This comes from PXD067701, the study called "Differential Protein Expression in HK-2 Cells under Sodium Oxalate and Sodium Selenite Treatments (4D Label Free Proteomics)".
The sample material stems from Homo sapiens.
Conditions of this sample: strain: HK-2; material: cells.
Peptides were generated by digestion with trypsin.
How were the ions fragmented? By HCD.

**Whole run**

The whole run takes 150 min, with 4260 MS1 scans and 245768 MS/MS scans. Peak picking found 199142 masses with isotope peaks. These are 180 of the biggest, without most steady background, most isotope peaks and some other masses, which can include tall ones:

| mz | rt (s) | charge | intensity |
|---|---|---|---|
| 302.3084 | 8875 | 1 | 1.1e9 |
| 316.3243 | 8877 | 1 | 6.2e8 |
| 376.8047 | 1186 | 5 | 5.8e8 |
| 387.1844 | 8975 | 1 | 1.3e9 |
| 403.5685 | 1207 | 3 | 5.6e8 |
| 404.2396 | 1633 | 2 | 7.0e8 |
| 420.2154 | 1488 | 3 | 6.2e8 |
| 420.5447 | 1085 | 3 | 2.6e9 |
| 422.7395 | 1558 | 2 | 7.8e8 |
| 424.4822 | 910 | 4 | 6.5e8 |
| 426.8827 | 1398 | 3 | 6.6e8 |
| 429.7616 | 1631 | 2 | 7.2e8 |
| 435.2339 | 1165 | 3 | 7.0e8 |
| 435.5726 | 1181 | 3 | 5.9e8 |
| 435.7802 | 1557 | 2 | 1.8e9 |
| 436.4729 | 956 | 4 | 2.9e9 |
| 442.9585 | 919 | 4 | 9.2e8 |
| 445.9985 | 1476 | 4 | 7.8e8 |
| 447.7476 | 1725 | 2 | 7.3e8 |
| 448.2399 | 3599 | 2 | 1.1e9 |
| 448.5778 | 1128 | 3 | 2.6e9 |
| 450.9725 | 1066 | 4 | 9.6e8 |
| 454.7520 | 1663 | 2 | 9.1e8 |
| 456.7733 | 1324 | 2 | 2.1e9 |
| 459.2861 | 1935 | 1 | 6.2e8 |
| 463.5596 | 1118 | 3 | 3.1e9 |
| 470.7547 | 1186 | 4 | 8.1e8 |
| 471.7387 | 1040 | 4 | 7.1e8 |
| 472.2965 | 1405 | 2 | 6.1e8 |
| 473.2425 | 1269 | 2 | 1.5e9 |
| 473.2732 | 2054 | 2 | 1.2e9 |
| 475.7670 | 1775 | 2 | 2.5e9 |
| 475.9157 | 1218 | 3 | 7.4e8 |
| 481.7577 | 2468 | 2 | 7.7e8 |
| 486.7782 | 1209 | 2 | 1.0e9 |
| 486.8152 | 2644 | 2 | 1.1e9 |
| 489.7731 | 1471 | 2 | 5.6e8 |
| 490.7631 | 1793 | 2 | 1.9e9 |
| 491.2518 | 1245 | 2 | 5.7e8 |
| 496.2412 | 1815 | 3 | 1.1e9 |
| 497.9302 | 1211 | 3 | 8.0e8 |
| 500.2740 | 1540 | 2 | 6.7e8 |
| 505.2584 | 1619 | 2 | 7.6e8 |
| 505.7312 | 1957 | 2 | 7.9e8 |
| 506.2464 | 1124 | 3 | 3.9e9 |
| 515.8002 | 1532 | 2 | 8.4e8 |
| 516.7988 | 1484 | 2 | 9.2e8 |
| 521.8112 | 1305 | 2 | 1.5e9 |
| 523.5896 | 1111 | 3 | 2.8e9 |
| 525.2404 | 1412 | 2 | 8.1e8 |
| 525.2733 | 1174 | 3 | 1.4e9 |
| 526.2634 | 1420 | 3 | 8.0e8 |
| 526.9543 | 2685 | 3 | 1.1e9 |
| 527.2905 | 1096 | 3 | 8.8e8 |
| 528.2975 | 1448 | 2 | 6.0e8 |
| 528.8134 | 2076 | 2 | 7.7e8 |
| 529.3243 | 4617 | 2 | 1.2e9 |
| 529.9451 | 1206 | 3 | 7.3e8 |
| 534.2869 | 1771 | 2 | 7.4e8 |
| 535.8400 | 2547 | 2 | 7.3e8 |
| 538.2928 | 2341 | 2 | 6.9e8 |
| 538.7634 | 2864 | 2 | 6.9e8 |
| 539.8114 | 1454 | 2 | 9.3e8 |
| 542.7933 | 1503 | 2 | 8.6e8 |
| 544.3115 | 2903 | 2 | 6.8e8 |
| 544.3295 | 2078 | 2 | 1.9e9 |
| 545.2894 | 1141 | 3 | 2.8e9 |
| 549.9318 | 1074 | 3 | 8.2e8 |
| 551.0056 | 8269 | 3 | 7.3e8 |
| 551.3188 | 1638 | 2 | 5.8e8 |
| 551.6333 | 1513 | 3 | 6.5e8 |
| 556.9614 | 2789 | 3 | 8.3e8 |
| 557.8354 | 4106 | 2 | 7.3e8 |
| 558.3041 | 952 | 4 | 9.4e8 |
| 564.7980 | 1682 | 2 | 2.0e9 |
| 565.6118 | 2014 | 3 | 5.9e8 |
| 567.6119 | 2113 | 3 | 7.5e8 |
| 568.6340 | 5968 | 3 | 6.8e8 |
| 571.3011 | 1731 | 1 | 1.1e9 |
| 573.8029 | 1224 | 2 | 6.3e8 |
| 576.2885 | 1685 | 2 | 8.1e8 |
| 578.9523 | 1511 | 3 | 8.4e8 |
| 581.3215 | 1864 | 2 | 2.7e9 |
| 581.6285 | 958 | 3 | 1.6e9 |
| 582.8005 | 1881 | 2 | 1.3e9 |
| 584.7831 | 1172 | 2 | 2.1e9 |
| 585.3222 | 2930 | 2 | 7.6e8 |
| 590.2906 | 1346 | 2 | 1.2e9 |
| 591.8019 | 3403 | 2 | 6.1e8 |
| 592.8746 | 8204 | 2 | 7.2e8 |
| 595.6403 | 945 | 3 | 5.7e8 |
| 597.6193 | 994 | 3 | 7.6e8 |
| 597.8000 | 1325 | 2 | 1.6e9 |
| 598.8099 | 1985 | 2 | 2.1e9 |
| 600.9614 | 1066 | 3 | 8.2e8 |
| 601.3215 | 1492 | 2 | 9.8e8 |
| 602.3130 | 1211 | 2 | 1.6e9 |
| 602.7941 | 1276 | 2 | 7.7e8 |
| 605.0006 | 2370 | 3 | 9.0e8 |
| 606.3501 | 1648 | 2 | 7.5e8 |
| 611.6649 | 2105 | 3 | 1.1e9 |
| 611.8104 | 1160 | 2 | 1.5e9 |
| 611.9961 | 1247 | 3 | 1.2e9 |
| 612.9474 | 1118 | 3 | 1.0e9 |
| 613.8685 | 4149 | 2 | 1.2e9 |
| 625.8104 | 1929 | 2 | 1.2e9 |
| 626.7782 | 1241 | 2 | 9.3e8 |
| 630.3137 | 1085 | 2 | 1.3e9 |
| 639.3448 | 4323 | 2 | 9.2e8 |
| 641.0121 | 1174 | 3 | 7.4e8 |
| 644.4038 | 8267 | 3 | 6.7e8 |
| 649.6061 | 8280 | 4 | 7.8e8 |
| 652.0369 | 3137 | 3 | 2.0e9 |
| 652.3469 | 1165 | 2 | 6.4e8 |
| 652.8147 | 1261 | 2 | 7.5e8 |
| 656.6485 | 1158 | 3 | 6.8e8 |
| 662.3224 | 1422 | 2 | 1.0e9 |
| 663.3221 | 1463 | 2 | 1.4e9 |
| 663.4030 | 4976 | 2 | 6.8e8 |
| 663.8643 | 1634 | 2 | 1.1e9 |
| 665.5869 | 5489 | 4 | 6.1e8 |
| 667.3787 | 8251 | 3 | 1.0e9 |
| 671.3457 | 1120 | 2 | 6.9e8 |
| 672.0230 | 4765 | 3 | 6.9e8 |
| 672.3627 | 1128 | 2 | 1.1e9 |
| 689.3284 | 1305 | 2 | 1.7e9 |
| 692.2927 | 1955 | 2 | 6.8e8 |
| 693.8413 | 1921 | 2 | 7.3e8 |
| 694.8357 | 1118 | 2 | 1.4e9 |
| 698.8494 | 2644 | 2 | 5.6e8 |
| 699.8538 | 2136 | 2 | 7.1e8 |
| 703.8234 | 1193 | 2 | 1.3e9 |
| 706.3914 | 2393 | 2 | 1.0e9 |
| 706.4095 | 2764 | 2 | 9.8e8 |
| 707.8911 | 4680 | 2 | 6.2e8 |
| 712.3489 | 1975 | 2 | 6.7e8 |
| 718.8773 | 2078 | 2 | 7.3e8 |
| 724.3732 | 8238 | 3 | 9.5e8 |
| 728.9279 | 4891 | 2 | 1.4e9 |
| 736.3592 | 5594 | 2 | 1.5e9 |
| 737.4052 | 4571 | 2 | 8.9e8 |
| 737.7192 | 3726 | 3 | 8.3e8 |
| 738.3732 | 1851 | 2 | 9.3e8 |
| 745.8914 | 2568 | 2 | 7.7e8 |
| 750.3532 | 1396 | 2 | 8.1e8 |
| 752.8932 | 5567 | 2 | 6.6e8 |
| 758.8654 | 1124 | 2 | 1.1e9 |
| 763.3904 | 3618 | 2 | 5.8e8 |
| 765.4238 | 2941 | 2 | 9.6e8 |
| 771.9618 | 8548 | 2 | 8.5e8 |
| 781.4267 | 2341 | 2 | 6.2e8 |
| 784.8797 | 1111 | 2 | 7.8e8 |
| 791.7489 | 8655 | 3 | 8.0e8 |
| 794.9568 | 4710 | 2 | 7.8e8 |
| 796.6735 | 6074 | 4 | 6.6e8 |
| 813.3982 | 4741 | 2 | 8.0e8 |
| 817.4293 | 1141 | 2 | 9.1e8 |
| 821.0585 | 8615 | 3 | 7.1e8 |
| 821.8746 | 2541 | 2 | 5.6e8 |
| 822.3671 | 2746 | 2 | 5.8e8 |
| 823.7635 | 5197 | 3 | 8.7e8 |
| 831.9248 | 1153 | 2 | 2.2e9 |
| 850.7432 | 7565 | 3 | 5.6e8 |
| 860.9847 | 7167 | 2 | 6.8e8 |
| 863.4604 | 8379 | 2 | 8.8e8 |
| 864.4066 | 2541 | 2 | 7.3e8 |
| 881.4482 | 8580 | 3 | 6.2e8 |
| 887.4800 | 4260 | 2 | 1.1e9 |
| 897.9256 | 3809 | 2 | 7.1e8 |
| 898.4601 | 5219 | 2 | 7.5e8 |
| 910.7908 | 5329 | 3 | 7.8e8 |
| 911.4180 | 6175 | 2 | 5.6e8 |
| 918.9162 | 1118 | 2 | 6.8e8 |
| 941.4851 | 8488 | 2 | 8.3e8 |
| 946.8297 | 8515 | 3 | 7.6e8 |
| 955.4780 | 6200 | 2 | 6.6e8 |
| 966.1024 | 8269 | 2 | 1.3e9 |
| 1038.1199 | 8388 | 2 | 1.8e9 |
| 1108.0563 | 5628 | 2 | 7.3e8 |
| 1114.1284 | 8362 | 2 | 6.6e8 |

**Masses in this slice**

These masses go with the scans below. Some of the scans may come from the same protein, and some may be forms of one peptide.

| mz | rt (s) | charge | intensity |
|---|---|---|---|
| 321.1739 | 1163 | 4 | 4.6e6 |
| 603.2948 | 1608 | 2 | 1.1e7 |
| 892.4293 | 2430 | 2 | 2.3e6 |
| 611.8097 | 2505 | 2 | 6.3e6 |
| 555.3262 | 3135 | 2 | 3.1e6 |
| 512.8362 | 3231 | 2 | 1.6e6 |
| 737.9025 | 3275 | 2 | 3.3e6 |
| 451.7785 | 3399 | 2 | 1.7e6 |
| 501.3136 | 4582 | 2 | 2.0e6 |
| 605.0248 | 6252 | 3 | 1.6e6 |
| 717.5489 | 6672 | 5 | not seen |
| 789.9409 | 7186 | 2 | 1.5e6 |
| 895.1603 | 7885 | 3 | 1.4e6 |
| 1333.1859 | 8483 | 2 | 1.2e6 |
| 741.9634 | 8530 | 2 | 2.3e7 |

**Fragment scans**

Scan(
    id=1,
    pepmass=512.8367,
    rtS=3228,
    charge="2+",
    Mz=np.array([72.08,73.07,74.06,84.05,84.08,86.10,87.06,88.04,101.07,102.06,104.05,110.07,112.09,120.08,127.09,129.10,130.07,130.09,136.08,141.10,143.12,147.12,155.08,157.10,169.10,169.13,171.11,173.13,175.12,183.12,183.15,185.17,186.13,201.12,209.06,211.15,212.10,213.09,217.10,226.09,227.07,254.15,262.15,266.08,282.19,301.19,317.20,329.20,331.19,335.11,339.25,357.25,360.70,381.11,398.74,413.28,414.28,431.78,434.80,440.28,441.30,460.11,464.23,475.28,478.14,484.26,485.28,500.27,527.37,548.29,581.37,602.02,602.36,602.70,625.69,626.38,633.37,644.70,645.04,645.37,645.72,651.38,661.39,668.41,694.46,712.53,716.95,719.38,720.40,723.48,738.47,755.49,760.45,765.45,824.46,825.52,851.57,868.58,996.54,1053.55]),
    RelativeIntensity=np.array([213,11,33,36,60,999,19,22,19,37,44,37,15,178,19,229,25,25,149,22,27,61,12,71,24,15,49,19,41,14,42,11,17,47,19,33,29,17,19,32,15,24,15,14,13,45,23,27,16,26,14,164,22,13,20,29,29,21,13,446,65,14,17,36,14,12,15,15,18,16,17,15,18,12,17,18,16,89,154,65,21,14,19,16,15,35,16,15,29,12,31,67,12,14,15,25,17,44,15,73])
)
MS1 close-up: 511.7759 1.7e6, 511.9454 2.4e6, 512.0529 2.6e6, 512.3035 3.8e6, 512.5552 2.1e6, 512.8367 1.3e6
Match: unknown

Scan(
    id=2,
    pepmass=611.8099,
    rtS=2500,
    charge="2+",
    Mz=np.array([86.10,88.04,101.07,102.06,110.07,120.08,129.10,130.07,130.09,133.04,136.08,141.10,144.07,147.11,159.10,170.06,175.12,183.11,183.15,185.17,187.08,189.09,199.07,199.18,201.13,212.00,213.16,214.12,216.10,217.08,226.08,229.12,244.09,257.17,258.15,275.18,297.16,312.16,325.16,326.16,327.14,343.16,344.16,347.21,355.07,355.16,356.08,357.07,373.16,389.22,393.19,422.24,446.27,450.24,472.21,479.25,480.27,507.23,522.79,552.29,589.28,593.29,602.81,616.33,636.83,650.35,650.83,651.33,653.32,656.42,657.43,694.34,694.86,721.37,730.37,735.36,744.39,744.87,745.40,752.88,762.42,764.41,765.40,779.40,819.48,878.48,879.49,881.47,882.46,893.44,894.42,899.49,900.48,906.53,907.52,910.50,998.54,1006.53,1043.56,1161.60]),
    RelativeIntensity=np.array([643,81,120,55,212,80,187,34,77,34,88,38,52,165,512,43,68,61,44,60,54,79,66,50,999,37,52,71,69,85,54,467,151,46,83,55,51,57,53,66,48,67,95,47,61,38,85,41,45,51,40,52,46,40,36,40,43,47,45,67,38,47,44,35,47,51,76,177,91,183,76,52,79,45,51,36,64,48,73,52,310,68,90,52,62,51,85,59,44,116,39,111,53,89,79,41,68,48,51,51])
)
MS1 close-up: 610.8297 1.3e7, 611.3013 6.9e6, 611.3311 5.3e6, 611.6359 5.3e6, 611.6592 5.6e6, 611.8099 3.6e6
Match: DTLNEDLFQK - 95%
Matched peaks: 147.11: y(1); 275.18: y(2); 422.24: y(3); 650.35: y(5); 779.40: y(6); 893.44: y(7); 1006.53: y(8); 217.08: b(2); 129.10: y(1)-18; 130.09: y(1)-17; 199.07: b(2)-18; 312.16: b(3)-18; 88.04: a(1); 189.09: a(2); 602.81: prec-18(2+); 86.10: immonium L/I; 101.07: immonium Q; 102.06: immonium E; 120.08: immonium F

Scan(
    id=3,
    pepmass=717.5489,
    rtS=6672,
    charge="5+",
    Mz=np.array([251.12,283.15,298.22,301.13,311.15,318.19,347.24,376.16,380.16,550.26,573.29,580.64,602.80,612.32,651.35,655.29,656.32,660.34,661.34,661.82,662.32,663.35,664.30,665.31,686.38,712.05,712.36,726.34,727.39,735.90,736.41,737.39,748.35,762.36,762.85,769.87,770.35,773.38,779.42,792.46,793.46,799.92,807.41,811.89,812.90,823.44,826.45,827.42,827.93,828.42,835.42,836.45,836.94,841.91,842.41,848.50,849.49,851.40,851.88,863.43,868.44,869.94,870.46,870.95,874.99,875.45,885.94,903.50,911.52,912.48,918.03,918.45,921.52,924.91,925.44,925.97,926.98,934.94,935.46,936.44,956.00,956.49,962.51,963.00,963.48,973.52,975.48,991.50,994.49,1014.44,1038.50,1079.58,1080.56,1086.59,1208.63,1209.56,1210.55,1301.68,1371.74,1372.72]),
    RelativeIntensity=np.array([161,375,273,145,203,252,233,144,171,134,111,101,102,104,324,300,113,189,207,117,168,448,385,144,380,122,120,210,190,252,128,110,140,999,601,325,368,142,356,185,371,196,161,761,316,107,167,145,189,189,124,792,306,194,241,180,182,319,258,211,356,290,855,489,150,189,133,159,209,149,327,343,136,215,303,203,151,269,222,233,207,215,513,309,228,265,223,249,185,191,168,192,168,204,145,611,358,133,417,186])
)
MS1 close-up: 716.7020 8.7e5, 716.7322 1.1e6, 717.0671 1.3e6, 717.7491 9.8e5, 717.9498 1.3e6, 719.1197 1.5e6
Match: GDHRYPSSNPESPVVIFYSEIGSEEFSNFHR - 90%
Matched peaks: 573.29: y(4); 660.34: y(5); 807.41: y(6); 936.44: y(7); 661.82: y(11)(2+); 769.87: y(13)(2+); 851.40: y(14)(2+); 924.91: y(15)(2+); 726.34: b(6); 1014.44: b(9); 664.30: b(12)(2+); 762.36: b(14)(2+); 811.89: b(15)(2+); 868.44: b(16)(2+); 655.29: b(12)-18(2+); 662.32: y(11)(2+)+i

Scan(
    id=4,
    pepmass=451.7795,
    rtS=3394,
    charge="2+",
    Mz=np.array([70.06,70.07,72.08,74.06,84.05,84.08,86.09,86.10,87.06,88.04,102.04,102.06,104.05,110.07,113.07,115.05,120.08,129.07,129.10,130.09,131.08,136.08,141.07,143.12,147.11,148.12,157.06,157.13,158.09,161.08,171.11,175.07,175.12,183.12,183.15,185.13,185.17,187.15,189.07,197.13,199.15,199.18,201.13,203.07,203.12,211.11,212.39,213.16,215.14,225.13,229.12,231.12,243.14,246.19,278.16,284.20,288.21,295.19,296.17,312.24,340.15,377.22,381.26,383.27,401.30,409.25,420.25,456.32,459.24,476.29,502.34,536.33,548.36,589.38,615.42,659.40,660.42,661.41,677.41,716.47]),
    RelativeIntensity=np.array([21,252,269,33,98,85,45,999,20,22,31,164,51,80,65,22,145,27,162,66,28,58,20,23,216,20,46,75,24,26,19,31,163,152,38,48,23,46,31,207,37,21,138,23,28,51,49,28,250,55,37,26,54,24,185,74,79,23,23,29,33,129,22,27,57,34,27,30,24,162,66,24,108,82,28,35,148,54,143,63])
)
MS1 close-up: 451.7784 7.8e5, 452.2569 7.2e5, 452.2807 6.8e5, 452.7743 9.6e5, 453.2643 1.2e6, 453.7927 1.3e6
Match: ELALVVMK - 99%
Matched peaks: 147.11: y(1); 278.16: y(2); 377.22: y(3); 476.29: y(4); 589.38: y(5); 295.19: y(5)(2+); 660.42: y(6); 243.14: b(2); 129.10: y(1)-18; 130.09: y(1)-17; 225.13: b(2)-18; 409.25: b(4)-18; 102.06: a(1); 215.14: a(2); 157.13: int. LA-28; 185.13: int. LA; 185.17: int. LV-28; 199.15: int. VV; 203.12: int. VM-28; 213.16: int. LV; 231.12: int. VM; 284.20: int. ALV; 383.27: int. ALVV; 72.08: immonium V; 84.05: immonium E-18; 84.08: immonium K-17; 86.10: immonium L/I; 104.05: immonium M; 148.12: y(1)+i

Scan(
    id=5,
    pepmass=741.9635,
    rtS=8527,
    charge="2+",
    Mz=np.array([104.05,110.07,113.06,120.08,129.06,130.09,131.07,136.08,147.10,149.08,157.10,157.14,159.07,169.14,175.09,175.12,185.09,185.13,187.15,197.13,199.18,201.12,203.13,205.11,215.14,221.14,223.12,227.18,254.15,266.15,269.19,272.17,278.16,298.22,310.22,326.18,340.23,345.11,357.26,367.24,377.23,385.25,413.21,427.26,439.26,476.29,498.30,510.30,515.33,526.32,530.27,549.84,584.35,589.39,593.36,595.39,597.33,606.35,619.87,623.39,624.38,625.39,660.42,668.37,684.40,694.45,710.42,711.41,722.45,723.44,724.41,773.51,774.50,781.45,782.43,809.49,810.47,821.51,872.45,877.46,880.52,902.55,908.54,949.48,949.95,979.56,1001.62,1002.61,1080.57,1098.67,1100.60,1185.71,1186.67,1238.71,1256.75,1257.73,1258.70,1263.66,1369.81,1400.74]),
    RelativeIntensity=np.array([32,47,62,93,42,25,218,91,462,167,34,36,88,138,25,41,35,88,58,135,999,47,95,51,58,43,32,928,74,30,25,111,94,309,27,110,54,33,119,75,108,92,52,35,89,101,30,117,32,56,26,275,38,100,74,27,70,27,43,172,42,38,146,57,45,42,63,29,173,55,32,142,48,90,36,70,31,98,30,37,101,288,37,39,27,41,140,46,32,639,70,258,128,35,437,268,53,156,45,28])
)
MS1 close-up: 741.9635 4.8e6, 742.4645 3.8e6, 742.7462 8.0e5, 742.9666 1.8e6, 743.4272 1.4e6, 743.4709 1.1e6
Relative to scan 4, this peptide measures about 580.37 Da heavier. Shared peaks include that scan's y(2), y(3), y(4), y(5) and y(6).
Match: ILASPVELALVVMK - 99%
Matched peaks: 278.16: y(2); 377.23: y(3); 476.29: y(4); 589.39: y(5); 660.42: y(6); 773.51: y(7); 902.55: y(8); 1001.62: y(9); 1098.67: y(10); 549.84: y(10)(2+); 1185.71: y(11); 593.36: y(11)(2+); 1256.75: y(12); 227.18: b(2); 298.22: b(3); 385.25: b(4); 710.42: b(7); 130.09: y(1)-17; 584.35: y(11)-18(2+); 619.87: y(12)-18(2+); 367.24: b(4)-18; 199.18: a(2); 357.26: a(4); 157.10: int. SP-28; 169.14: int. PV-28; 185.09: int. SP; 197.13: int. PV; 326.18: int. PVE; 413.21: int. SPVE; 427.26: int. ELAL; 439.26: int. PVEL; 510.30: int. PVELA; 623.39: int. PVELAL; 104.05: immonium M

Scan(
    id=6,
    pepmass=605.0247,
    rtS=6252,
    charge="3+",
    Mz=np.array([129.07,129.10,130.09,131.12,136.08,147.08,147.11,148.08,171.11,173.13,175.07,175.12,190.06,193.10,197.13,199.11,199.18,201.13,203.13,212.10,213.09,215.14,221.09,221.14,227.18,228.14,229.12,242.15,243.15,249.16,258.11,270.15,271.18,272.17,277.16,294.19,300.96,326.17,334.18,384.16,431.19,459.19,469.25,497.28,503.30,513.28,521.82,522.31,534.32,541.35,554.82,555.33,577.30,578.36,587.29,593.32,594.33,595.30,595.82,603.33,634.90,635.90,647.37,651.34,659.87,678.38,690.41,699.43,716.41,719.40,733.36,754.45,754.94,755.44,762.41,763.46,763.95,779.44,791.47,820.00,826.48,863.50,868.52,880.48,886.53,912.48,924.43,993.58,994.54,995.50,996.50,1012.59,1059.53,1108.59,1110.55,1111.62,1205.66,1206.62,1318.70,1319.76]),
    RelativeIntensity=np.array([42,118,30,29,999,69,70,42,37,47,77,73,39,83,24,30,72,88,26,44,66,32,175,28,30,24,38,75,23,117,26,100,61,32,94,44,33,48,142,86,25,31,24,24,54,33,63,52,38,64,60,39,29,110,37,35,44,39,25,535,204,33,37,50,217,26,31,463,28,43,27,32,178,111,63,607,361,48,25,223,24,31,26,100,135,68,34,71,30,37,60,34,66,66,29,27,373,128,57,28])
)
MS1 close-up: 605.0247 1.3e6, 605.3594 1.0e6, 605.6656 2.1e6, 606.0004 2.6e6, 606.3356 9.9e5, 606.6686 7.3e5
Match: SSLQELLRPTFPGVIR - 99%
Matched peaks: 175.12: y(1); 541.35: y(5); 271.18: y(5)(2+); 886.53: y(8); 521.82: y(9)(2+); 578.36: y(10)(2+); 634.90: y(11)(2+); 699.43: y(12)(2+); 763.46: y(13)(2+); 820.00: y(14)(2+); 175.07: b(2); 868.52: y(8)-18; 754.45: y(13)-18(2+); 754.94: y(13)-17(2+); 270.15: b(3)-18; 554.82: b(10)-17(2+); 147.08: a(2)

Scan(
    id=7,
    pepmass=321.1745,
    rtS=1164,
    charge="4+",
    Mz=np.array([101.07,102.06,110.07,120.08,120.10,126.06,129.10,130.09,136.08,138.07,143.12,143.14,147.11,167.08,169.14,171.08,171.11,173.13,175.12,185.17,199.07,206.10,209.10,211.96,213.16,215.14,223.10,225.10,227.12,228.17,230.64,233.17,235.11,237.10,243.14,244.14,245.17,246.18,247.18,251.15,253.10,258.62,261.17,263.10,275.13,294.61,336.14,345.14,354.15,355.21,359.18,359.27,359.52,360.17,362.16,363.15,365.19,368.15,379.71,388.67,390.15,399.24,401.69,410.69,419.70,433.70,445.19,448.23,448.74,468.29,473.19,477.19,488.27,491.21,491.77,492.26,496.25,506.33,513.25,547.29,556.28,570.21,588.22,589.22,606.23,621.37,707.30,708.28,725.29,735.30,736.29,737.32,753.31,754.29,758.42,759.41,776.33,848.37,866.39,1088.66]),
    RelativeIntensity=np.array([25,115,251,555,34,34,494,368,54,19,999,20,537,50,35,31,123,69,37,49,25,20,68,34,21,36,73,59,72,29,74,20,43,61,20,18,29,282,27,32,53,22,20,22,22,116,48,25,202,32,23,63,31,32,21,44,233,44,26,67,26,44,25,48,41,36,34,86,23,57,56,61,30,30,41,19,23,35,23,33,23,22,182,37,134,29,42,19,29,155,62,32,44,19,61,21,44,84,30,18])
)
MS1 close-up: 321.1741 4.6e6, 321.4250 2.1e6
Match: GIESHHDFLVK - 99%
Matched peaks: 147.11: y(1); 246.18: y(2); 359.27: y(3); 506.33: y(4); 621.37: y(5); 758.42: y(6); 379.71: y(6)(2+); 491.77: y(8)(2+); 556.28: y(9)(2+); 171.11: b(2); 776.33: b(7); 388.67: b(7)(2+); 129.10: y(1)-18; 130.09: y(1)-17; 228.17: y(2)-18; 547.29: y(9)-18(2+); 143.12: a(2); 185.17: int. LV-28; 213.16: int. LV; 225.10: int. SH; 235.11: int. DF-28; 253.10: int. HD; 263.10: int. DF; 390.15: int. HHD; 477.19: int. SHHD; 491.21: int. ESHH; 513.25: int. HDFL; 102.06: immonium E; 110.07: immonium H; 120.08: immonium F

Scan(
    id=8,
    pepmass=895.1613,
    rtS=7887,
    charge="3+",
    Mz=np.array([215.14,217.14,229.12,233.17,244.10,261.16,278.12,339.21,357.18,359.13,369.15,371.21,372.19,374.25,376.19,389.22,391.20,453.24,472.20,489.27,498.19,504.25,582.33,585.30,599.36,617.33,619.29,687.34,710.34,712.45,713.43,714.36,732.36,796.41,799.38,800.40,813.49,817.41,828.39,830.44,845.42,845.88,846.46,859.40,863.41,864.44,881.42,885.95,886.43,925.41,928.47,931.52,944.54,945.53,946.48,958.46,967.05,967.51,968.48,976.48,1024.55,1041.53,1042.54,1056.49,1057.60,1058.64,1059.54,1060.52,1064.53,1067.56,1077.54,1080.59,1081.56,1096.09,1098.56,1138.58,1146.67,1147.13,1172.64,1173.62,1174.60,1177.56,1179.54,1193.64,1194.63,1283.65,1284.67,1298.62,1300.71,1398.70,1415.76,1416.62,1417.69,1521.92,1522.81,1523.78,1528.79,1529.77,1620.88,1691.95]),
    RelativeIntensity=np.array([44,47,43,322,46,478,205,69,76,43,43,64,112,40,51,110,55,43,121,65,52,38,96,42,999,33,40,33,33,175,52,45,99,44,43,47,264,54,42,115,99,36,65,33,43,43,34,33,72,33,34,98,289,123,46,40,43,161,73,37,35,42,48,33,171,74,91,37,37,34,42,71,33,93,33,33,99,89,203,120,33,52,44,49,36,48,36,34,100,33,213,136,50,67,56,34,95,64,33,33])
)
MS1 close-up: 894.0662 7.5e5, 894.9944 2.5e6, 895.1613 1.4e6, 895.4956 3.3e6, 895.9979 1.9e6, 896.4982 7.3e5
Match: YNLTGSNAGLAVSLQLLHGDIEQIR isolated at M+1 - 80%
Matched peaks: 830.44: y(7); 967.51: y(8); 1080.59: y(9); 1620.88: y(14); 1691.95: y(15); 846.46: y(15)(2+); 931.52: y(17)(2+); 967.05: y(18)(2+); 1096.09: y(21)(2+); 278.12: b(2); 391.20: b(3); 1194.63: y(23)-17(2+)

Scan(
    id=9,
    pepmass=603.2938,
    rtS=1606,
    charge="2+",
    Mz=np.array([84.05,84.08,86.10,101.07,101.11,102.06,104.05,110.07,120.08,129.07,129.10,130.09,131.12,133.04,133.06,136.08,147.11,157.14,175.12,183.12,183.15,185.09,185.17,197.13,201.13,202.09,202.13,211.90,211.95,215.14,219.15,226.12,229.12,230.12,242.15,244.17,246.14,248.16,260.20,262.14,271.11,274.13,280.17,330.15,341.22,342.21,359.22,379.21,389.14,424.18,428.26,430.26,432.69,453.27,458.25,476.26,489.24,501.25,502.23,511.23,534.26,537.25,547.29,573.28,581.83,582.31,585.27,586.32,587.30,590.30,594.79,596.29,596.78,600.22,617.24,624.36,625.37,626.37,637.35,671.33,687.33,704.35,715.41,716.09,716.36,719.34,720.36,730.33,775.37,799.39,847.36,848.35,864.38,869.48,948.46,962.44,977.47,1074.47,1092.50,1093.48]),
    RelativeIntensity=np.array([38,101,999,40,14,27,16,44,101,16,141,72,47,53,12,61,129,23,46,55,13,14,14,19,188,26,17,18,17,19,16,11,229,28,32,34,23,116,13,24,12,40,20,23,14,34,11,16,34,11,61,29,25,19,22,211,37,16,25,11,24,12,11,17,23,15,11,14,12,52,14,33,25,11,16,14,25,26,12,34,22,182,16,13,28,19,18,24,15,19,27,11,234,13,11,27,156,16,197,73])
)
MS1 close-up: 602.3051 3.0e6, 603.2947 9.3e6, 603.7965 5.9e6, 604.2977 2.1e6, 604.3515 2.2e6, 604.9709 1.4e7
Match: IDLC[Carbamidomethyl]NNPMTK - 99%
Matched peaks: 147.11: y(1); 248.16: y(2); 379.21: y(3); 476.26: y(4); 590.30: y(5); 704.35: y(6); 864.38: y(7); 432.69: y(7)(2+); 977.47: y(8); 489.24: y(8)(2+); 1092.50: y(9); 229.12: b(2); 342.21: b(3); 730.33: b(6); 129.10: y(1)-18; 130.09: y(1)-17; 458.25: y(4)-18; 573.28: y(5)-17; 687.33: y(6)-17; 847.36: y(7)-17; 424.18: y(7)-17(2+); 1074.47: y(9)-18; 201.13: a(2); 274.13: int. LC[Carbamidomethyl]; 330.15: int. PMT; 84.08: immonium K-17; 86.10: immonium L/I; 101.11: immonium K; 104.05: immonium M; 133.04: immonium C(cam); 202.13: a(2)+i

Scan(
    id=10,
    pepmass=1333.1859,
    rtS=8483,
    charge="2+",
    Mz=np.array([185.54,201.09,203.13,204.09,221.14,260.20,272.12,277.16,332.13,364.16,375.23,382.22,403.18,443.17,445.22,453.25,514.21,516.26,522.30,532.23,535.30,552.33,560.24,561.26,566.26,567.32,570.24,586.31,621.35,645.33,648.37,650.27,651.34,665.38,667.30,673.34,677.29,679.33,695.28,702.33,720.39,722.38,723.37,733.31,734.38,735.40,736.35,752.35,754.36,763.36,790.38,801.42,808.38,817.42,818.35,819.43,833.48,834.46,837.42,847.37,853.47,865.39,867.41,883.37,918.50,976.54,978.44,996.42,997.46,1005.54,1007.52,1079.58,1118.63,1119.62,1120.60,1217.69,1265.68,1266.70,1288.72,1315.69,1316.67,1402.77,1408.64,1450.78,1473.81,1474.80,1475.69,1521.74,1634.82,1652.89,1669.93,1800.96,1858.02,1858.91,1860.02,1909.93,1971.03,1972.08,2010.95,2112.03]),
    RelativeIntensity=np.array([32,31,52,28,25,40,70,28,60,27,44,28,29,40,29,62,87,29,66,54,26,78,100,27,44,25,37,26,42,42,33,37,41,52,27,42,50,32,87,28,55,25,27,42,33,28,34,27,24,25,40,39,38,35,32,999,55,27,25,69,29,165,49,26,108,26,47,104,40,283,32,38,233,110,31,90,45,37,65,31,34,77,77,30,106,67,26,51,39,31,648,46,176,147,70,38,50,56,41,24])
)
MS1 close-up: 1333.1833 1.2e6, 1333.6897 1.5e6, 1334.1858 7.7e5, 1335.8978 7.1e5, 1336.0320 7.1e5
Match: EMAEAYLGMPVANAVISVPAEFDLK - 99%
Matched peaks: 260.20: y(2); 375.23: y(3); 522.30: y(4); 651.34: y(5); 722.38: y(6); 819.43: y(7); 918.50: y(8); 1005.54: y(9); 1118.63: y(10); 1217.69: y(11); 1288.72: y(12); 1402.77: y(13); 1473.81: y(14); 1669.93: y(16); 1800.96: y(17); 1858.02: y(18); 332.13: b(3); 695.28: b(6); 865.39: b(8); 996.42: b(9); 801.42: y(7)-18; 1652.89: y(16)-17; 514.21: b(5)-18; 847.37: b(8)-18; 201.09: int. AE; 272.12: int. AEA; 453.25: int. PVANA; 560.24: int. PAEFD

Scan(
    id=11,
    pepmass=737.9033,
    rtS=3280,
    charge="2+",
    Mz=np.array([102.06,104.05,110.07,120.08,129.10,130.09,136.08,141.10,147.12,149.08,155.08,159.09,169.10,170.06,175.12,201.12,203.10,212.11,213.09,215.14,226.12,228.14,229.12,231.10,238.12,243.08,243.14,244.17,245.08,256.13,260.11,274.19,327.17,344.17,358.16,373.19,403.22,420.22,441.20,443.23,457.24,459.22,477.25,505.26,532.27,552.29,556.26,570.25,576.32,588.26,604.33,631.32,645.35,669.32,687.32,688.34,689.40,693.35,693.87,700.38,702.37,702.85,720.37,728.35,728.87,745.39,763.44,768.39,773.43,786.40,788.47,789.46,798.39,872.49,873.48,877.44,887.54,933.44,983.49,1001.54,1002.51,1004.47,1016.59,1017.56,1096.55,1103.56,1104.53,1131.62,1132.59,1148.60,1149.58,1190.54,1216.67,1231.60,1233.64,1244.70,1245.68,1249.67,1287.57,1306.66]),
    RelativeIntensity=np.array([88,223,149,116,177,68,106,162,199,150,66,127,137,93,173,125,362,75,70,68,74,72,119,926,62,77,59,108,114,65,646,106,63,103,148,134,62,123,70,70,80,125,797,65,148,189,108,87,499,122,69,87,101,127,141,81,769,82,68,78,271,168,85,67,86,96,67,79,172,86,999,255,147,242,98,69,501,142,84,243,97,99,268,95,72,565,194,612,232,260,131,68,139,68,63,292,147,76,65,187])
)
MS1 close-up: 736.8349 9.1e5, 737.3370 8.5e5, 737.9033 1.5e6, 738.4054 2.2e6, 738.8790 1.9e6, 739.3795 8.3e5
Match: TEIDEVVLVGGSTR - 99%
Matched peaks: 175.12: y(1); 420.22: y(4); 477.25: y(5); 576.32: y(6); 689.40: y(7); 788.47: y(8); 887.54: y(9); 1016.59: y(10); 1131.62: y(11); 1244.70: y(12); 231.10: b(2); 459.22: b(4); 588.26: b(5); 687.32: b(6); 786.40: b(7); 213.09: b(2)-18; 441.20: b(4)-18; 570.25: b(5)-18; 768.39: b(7)-18; 203.10: a(2); 201.12: int. ID-28; 215.14: int. EI-28; 229.12: int. ID; 243.14: int. EI; 245.08: int. DE; 358.16: int. EID; 102.06: immonium E

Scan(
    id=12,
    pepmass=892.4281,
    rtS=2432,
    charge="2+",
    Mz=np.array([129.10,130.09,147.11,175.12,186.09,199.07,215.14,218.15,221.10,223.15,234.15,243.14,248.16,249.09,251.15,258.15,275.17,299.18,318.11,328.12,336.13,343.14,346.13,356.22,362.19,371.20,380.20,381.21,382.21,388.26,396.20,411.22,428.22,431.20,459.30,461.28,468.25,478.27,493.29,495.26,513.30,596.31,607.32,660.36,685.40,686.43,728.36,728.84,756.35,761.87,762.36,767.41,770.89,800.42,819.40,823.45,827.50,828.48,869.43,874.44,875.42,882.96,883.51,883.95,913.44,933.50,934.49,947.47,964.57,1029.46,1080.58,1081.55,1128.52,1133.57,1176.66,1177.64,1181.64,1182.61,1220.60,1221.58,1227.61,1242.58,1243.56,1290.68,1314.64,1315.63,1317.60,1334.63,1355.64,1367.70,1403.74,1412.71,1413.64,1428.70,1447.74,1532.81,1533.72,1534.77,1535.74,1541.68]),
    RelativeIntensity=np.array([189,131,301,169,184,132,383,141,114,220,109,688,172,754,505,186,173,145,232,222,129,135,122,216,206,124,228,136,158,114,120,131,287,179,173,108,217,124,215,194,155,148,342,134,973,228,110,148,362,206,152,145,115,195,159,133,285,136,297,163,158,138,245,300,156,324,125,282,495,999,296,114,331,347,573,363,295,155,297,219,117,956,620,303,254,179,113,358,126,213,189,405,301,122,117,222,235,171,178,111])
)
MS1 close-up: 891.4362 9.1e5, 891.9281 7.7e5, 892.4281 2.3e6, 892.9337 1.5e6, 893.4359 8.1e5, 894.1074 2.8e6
Match: DTEAGETFSSVQANLSK - 90%
Matched peaks: 147.11: y(1); 234.15: y(2); 461.28: y(4); 660.36: y(6); 933.50: y(9); 1080.58: y(10); 1181.64: y(11); 1367.70: y(13); 346.13: b(3); 129.10: y(1)-18; 130.09: y(1)-17; 828.48: y(8)-18; 199.07: b(2)-18; 328.12: b(3)-18; 1533.72: b(15)-17
Probable second peptide in the scan: HLEINPDHPIVETLR (2+, m/z 891.99): 175.12: y(1); 251.15: b(2); 380.20: b(3); 607.32: b(5); 827.50: y(7); 964.57: y(8); 1176.66: y(10)

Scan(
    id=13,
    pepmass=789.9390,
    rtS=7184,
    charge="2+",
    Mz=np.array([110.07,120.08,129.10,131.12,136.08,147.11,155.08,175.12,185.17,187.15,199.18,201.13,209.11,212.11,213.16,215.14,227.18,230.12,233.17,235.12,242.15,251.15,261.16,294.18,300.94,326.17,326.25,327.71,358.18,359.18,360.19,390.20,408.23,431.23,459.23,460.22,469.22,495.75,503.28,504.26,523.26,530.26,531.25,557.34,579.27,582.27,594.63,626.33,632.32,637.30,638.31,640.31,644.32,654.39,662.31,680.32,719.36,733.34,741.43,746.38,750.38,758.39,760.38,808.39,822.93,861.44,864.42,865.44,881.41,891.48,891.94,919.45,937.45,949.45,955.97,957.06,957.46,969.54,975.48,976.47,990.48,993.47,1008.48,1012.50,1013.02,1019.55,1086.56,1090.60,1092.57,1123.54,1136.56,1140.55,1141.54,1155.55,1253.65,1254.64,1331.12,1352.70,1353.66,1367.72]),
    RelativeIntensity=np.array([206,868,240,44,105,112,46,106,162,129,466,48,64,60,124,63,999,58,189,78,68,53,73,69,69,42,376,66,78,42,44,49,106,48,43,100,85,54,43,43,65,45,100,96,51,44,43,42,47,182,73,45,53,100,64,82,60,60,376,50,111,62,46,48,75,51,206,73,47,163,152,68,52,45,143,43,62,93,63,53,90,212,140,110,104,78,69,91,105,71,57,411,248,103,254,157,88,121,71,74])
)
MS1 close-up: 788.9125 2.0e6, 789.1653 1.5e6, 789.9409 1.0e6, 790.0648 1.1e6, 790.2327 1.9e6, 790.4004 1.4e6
Match: LLVIFENINDNFK - 99%
Matched peaks: 147.11: y(1); 294.18: y(2); 408.23: y(3); 523.26: y(4); 637.30: y(5); 750.38: y(6); 864.42: y(7); 993.47: y(8); 1140.55: y(9); 1253.65: y(10); 1352.70: y(11); 227.18: b(2); 326.25: b(3); 129.10: y(1)-18; 733.34: y(6)-17; 1123.54: y(9)-17; 199.18: a(2); 390.20: int. IFE; 120.08: immonium F

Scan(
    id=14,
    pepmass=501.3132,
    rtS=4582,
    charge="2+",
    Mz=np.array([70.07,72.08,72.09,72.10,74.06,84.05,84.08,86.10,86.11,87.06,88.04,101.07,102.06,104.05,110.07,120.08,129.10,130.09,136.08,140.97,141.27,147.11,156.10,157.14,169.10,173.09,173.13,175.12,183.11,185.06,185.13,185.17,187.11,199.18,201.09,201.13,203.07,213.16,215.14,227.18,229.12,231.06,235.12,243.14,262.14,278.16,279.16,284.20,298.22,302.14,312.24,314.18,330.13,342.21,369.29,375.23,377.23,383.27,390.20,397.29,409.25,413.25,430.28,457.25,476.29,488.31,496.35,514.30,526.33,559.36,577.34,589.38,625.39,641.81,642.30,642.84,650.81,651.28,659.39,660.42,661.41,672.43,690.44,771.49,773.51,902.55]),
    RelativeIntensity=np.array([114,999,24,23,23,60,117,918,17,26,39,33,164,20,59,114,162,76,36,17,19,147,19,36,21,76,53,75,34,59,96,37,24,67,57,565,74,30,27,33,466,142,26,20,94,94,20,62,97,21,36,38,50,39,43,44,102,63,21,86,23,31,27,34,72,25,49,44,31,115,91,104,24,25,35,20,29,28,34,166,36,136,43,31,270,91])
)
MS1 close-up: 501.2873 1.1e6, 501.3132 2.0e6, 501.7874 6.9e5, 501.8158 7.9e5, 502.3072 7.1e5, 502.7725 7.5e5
Relative to scan 4, the neutral mass is about 99.07 Da heavier. Recurring here: that scan's y(1), y(2), y(3), y(4), y(5) and y(6). Shifted by that mass: scan 4's b(2) to 342.21 (b(3) here).
Match: VELALVVMK - 99%
Matched peaks: 147.11: y(1); 278.16: y(2); 377.23: y(3); 476.29: y(4); 589.38: y(5); 660.42: y(6); 773.51: y(7); 902.55: y(8); 229.12: b(2); 342.21: b(3); 413.25: b(4); 526.33: b(5); 129.10: y(1)-18; 130.09: y(1)-17; 201.13: a(2); 157.14: int. LA-28; 185.13: int. LA; 185.17: int. LV-28; 213.16: int. LV; 215.14: int. EL-28; 243.14: int. EL; 284.20: int. ALV; 298.22: int. LAL; 314.18: int. ELA; 383.27: int. ALVV; 397.29: int. LALV; 72.08: immonium V; 84.05: immonium E-18; 84.08: immonium K-17; 86.10: immonium L/I; 102.06: immonium E; 104.05: immonium M

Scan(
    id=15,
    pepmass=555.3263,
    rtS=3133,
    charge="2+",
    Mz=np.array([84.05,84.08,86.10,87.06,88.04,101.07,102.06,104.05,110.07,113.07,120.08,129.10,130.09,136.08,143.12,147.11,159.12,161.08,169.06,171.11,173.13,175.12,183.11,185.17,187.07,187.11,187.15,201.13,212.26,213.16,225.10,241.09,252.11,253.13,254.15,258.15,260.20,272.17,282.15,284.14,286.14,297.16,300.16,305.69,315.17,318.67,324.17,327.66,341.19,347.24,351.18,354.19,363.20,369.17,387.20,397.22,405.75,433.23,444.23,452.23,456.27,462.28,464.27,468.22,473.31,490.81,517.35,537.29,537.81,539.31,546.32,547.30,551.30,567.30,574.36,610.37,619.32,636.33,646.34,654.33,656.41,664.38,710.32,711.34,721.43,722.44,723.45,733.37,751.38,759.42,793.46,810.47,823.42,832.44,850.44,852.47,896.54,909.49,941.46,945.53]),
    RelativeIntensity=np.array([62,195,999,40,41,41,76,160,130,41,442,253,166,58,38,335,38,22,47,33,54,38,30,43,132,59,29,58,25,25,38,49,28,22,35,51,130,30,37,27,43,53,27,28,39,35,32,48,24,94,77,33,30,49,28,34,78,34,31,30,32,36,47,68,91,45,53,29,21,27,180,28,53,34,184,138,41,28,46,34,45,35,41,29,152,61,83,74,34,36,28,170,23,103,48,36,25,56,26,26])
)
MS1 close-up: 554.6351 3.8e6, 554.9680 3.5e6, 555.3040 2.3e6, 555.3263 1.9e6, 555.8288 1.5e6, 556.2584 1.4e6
Match: EGLSLHNVLK - 99%
Matched peaks: 147.11: y(1); 260.20: y(2); 473.31: y(4); 610.37: y(5); 305.69: y(5)(2+); 723.45: y(6); 810.47: y(7); 405.75: y(7)(2+); 490.81: y(9)(2+); 187.07: b(2); 300.16: b(3); 387.20: b(4); 751.38: b(7); 850.44: b(8); 129.10: y(1)-18; 130.09: y(1)-17; 793.46: y(7)-17; 169.06: b(2)-18; 282.15: b(3)-18; 369.17: b(4)-18; 619.32: b(6)-18; 733.37: b(7)-18; 832.44: b(8)-18; 945.53: b(9)-18; 102.06: a(1); 546.32: prec-18(2+); 143.12: int. GL-28; 171.11: int. GL; 173.13: int. LS-28; 183.11: int. LS-18; 185.17: int. VL-28; 201.13: int. LS; 213.16: int. VL; 252.11: int. HN; 258.15: int. GLS; 452.23: int. SLHN; 84.05: immonium E-18; 84.08: immonium K-17; 86.10: immonium L/I; 87.06: immonium N; 110.07: immonium H

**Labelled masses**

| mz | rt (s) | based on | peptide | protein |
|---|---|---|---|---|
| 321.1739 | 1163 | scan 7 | GIESHHDFLVK | ARMCX3 |
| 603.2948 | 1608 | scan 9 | IDLC[Carbamidomethyl]NNPMTK | UGGT1 |
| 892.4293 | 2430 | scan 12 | DTEAGETFSSVQANLSK | RFC1 |
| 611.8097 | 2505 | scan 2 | DTLNEDLFQK | HSPA13 |
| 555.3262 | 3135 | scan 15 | EGLSLHNVLK | UGGT1 |
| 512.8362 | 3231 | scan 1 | not assigned | - |
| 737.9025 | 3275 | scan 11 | TEIDEVVLVGGSTR | HSPA13 |
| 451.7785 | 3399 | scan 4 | ELALVVMK | UGGT1 |
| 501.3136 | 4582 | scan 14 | VELALVVMK | UGGT1 |
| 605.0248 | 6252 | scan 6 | SSLQELLRPTFPGVIR | UGGT1 |
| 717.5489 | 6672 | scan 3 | GDHRYPSSNPESPVVIFYSEIGSEEFSNFHR | UGGT1 |
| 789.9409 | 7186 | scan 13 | LLVIFENINDNFK | ARMCX3 |
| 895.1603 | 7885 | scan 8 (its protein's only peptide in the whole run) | YNLTGSNAGLAVSLQLLHGDIEQIR isolated at M+1 (uncertain) | DOCK4, if the peptide is right (rests on one peptide) |
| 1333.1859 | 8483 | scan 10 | EMAEAYLGMPVANAVISVPAEFDLK | HSPA13 |
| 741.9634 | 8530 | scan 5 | ILASPVELALVVMK | UGGT1 |

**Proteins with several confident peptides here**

- Scans 2, 10 and 11: 3 peptides of Heat shock 70 kDa protein 13 (HSPA13, P48723). These scans cover residues 157-181, 371-380 and 397-410 of its 471 residues.
- Scans 3, 4, 5, 6, 9, 14 and 15: 7 peptides of UDP-glucose:glycoprotein glucosyltransferase 1 (UGGT1, Q9NYU2). These scans cover residues 182-212, 334-347, 430-439, 475-490 and 1490-1499 of its 1555 residues.
- Scans 7 and 13: 2 peptides of Armadillo repeat-containing X-linked protein 3 (ARMCX3, Q9UH62). These scans cover residues 305-317 and 349-359 of its 379 residues.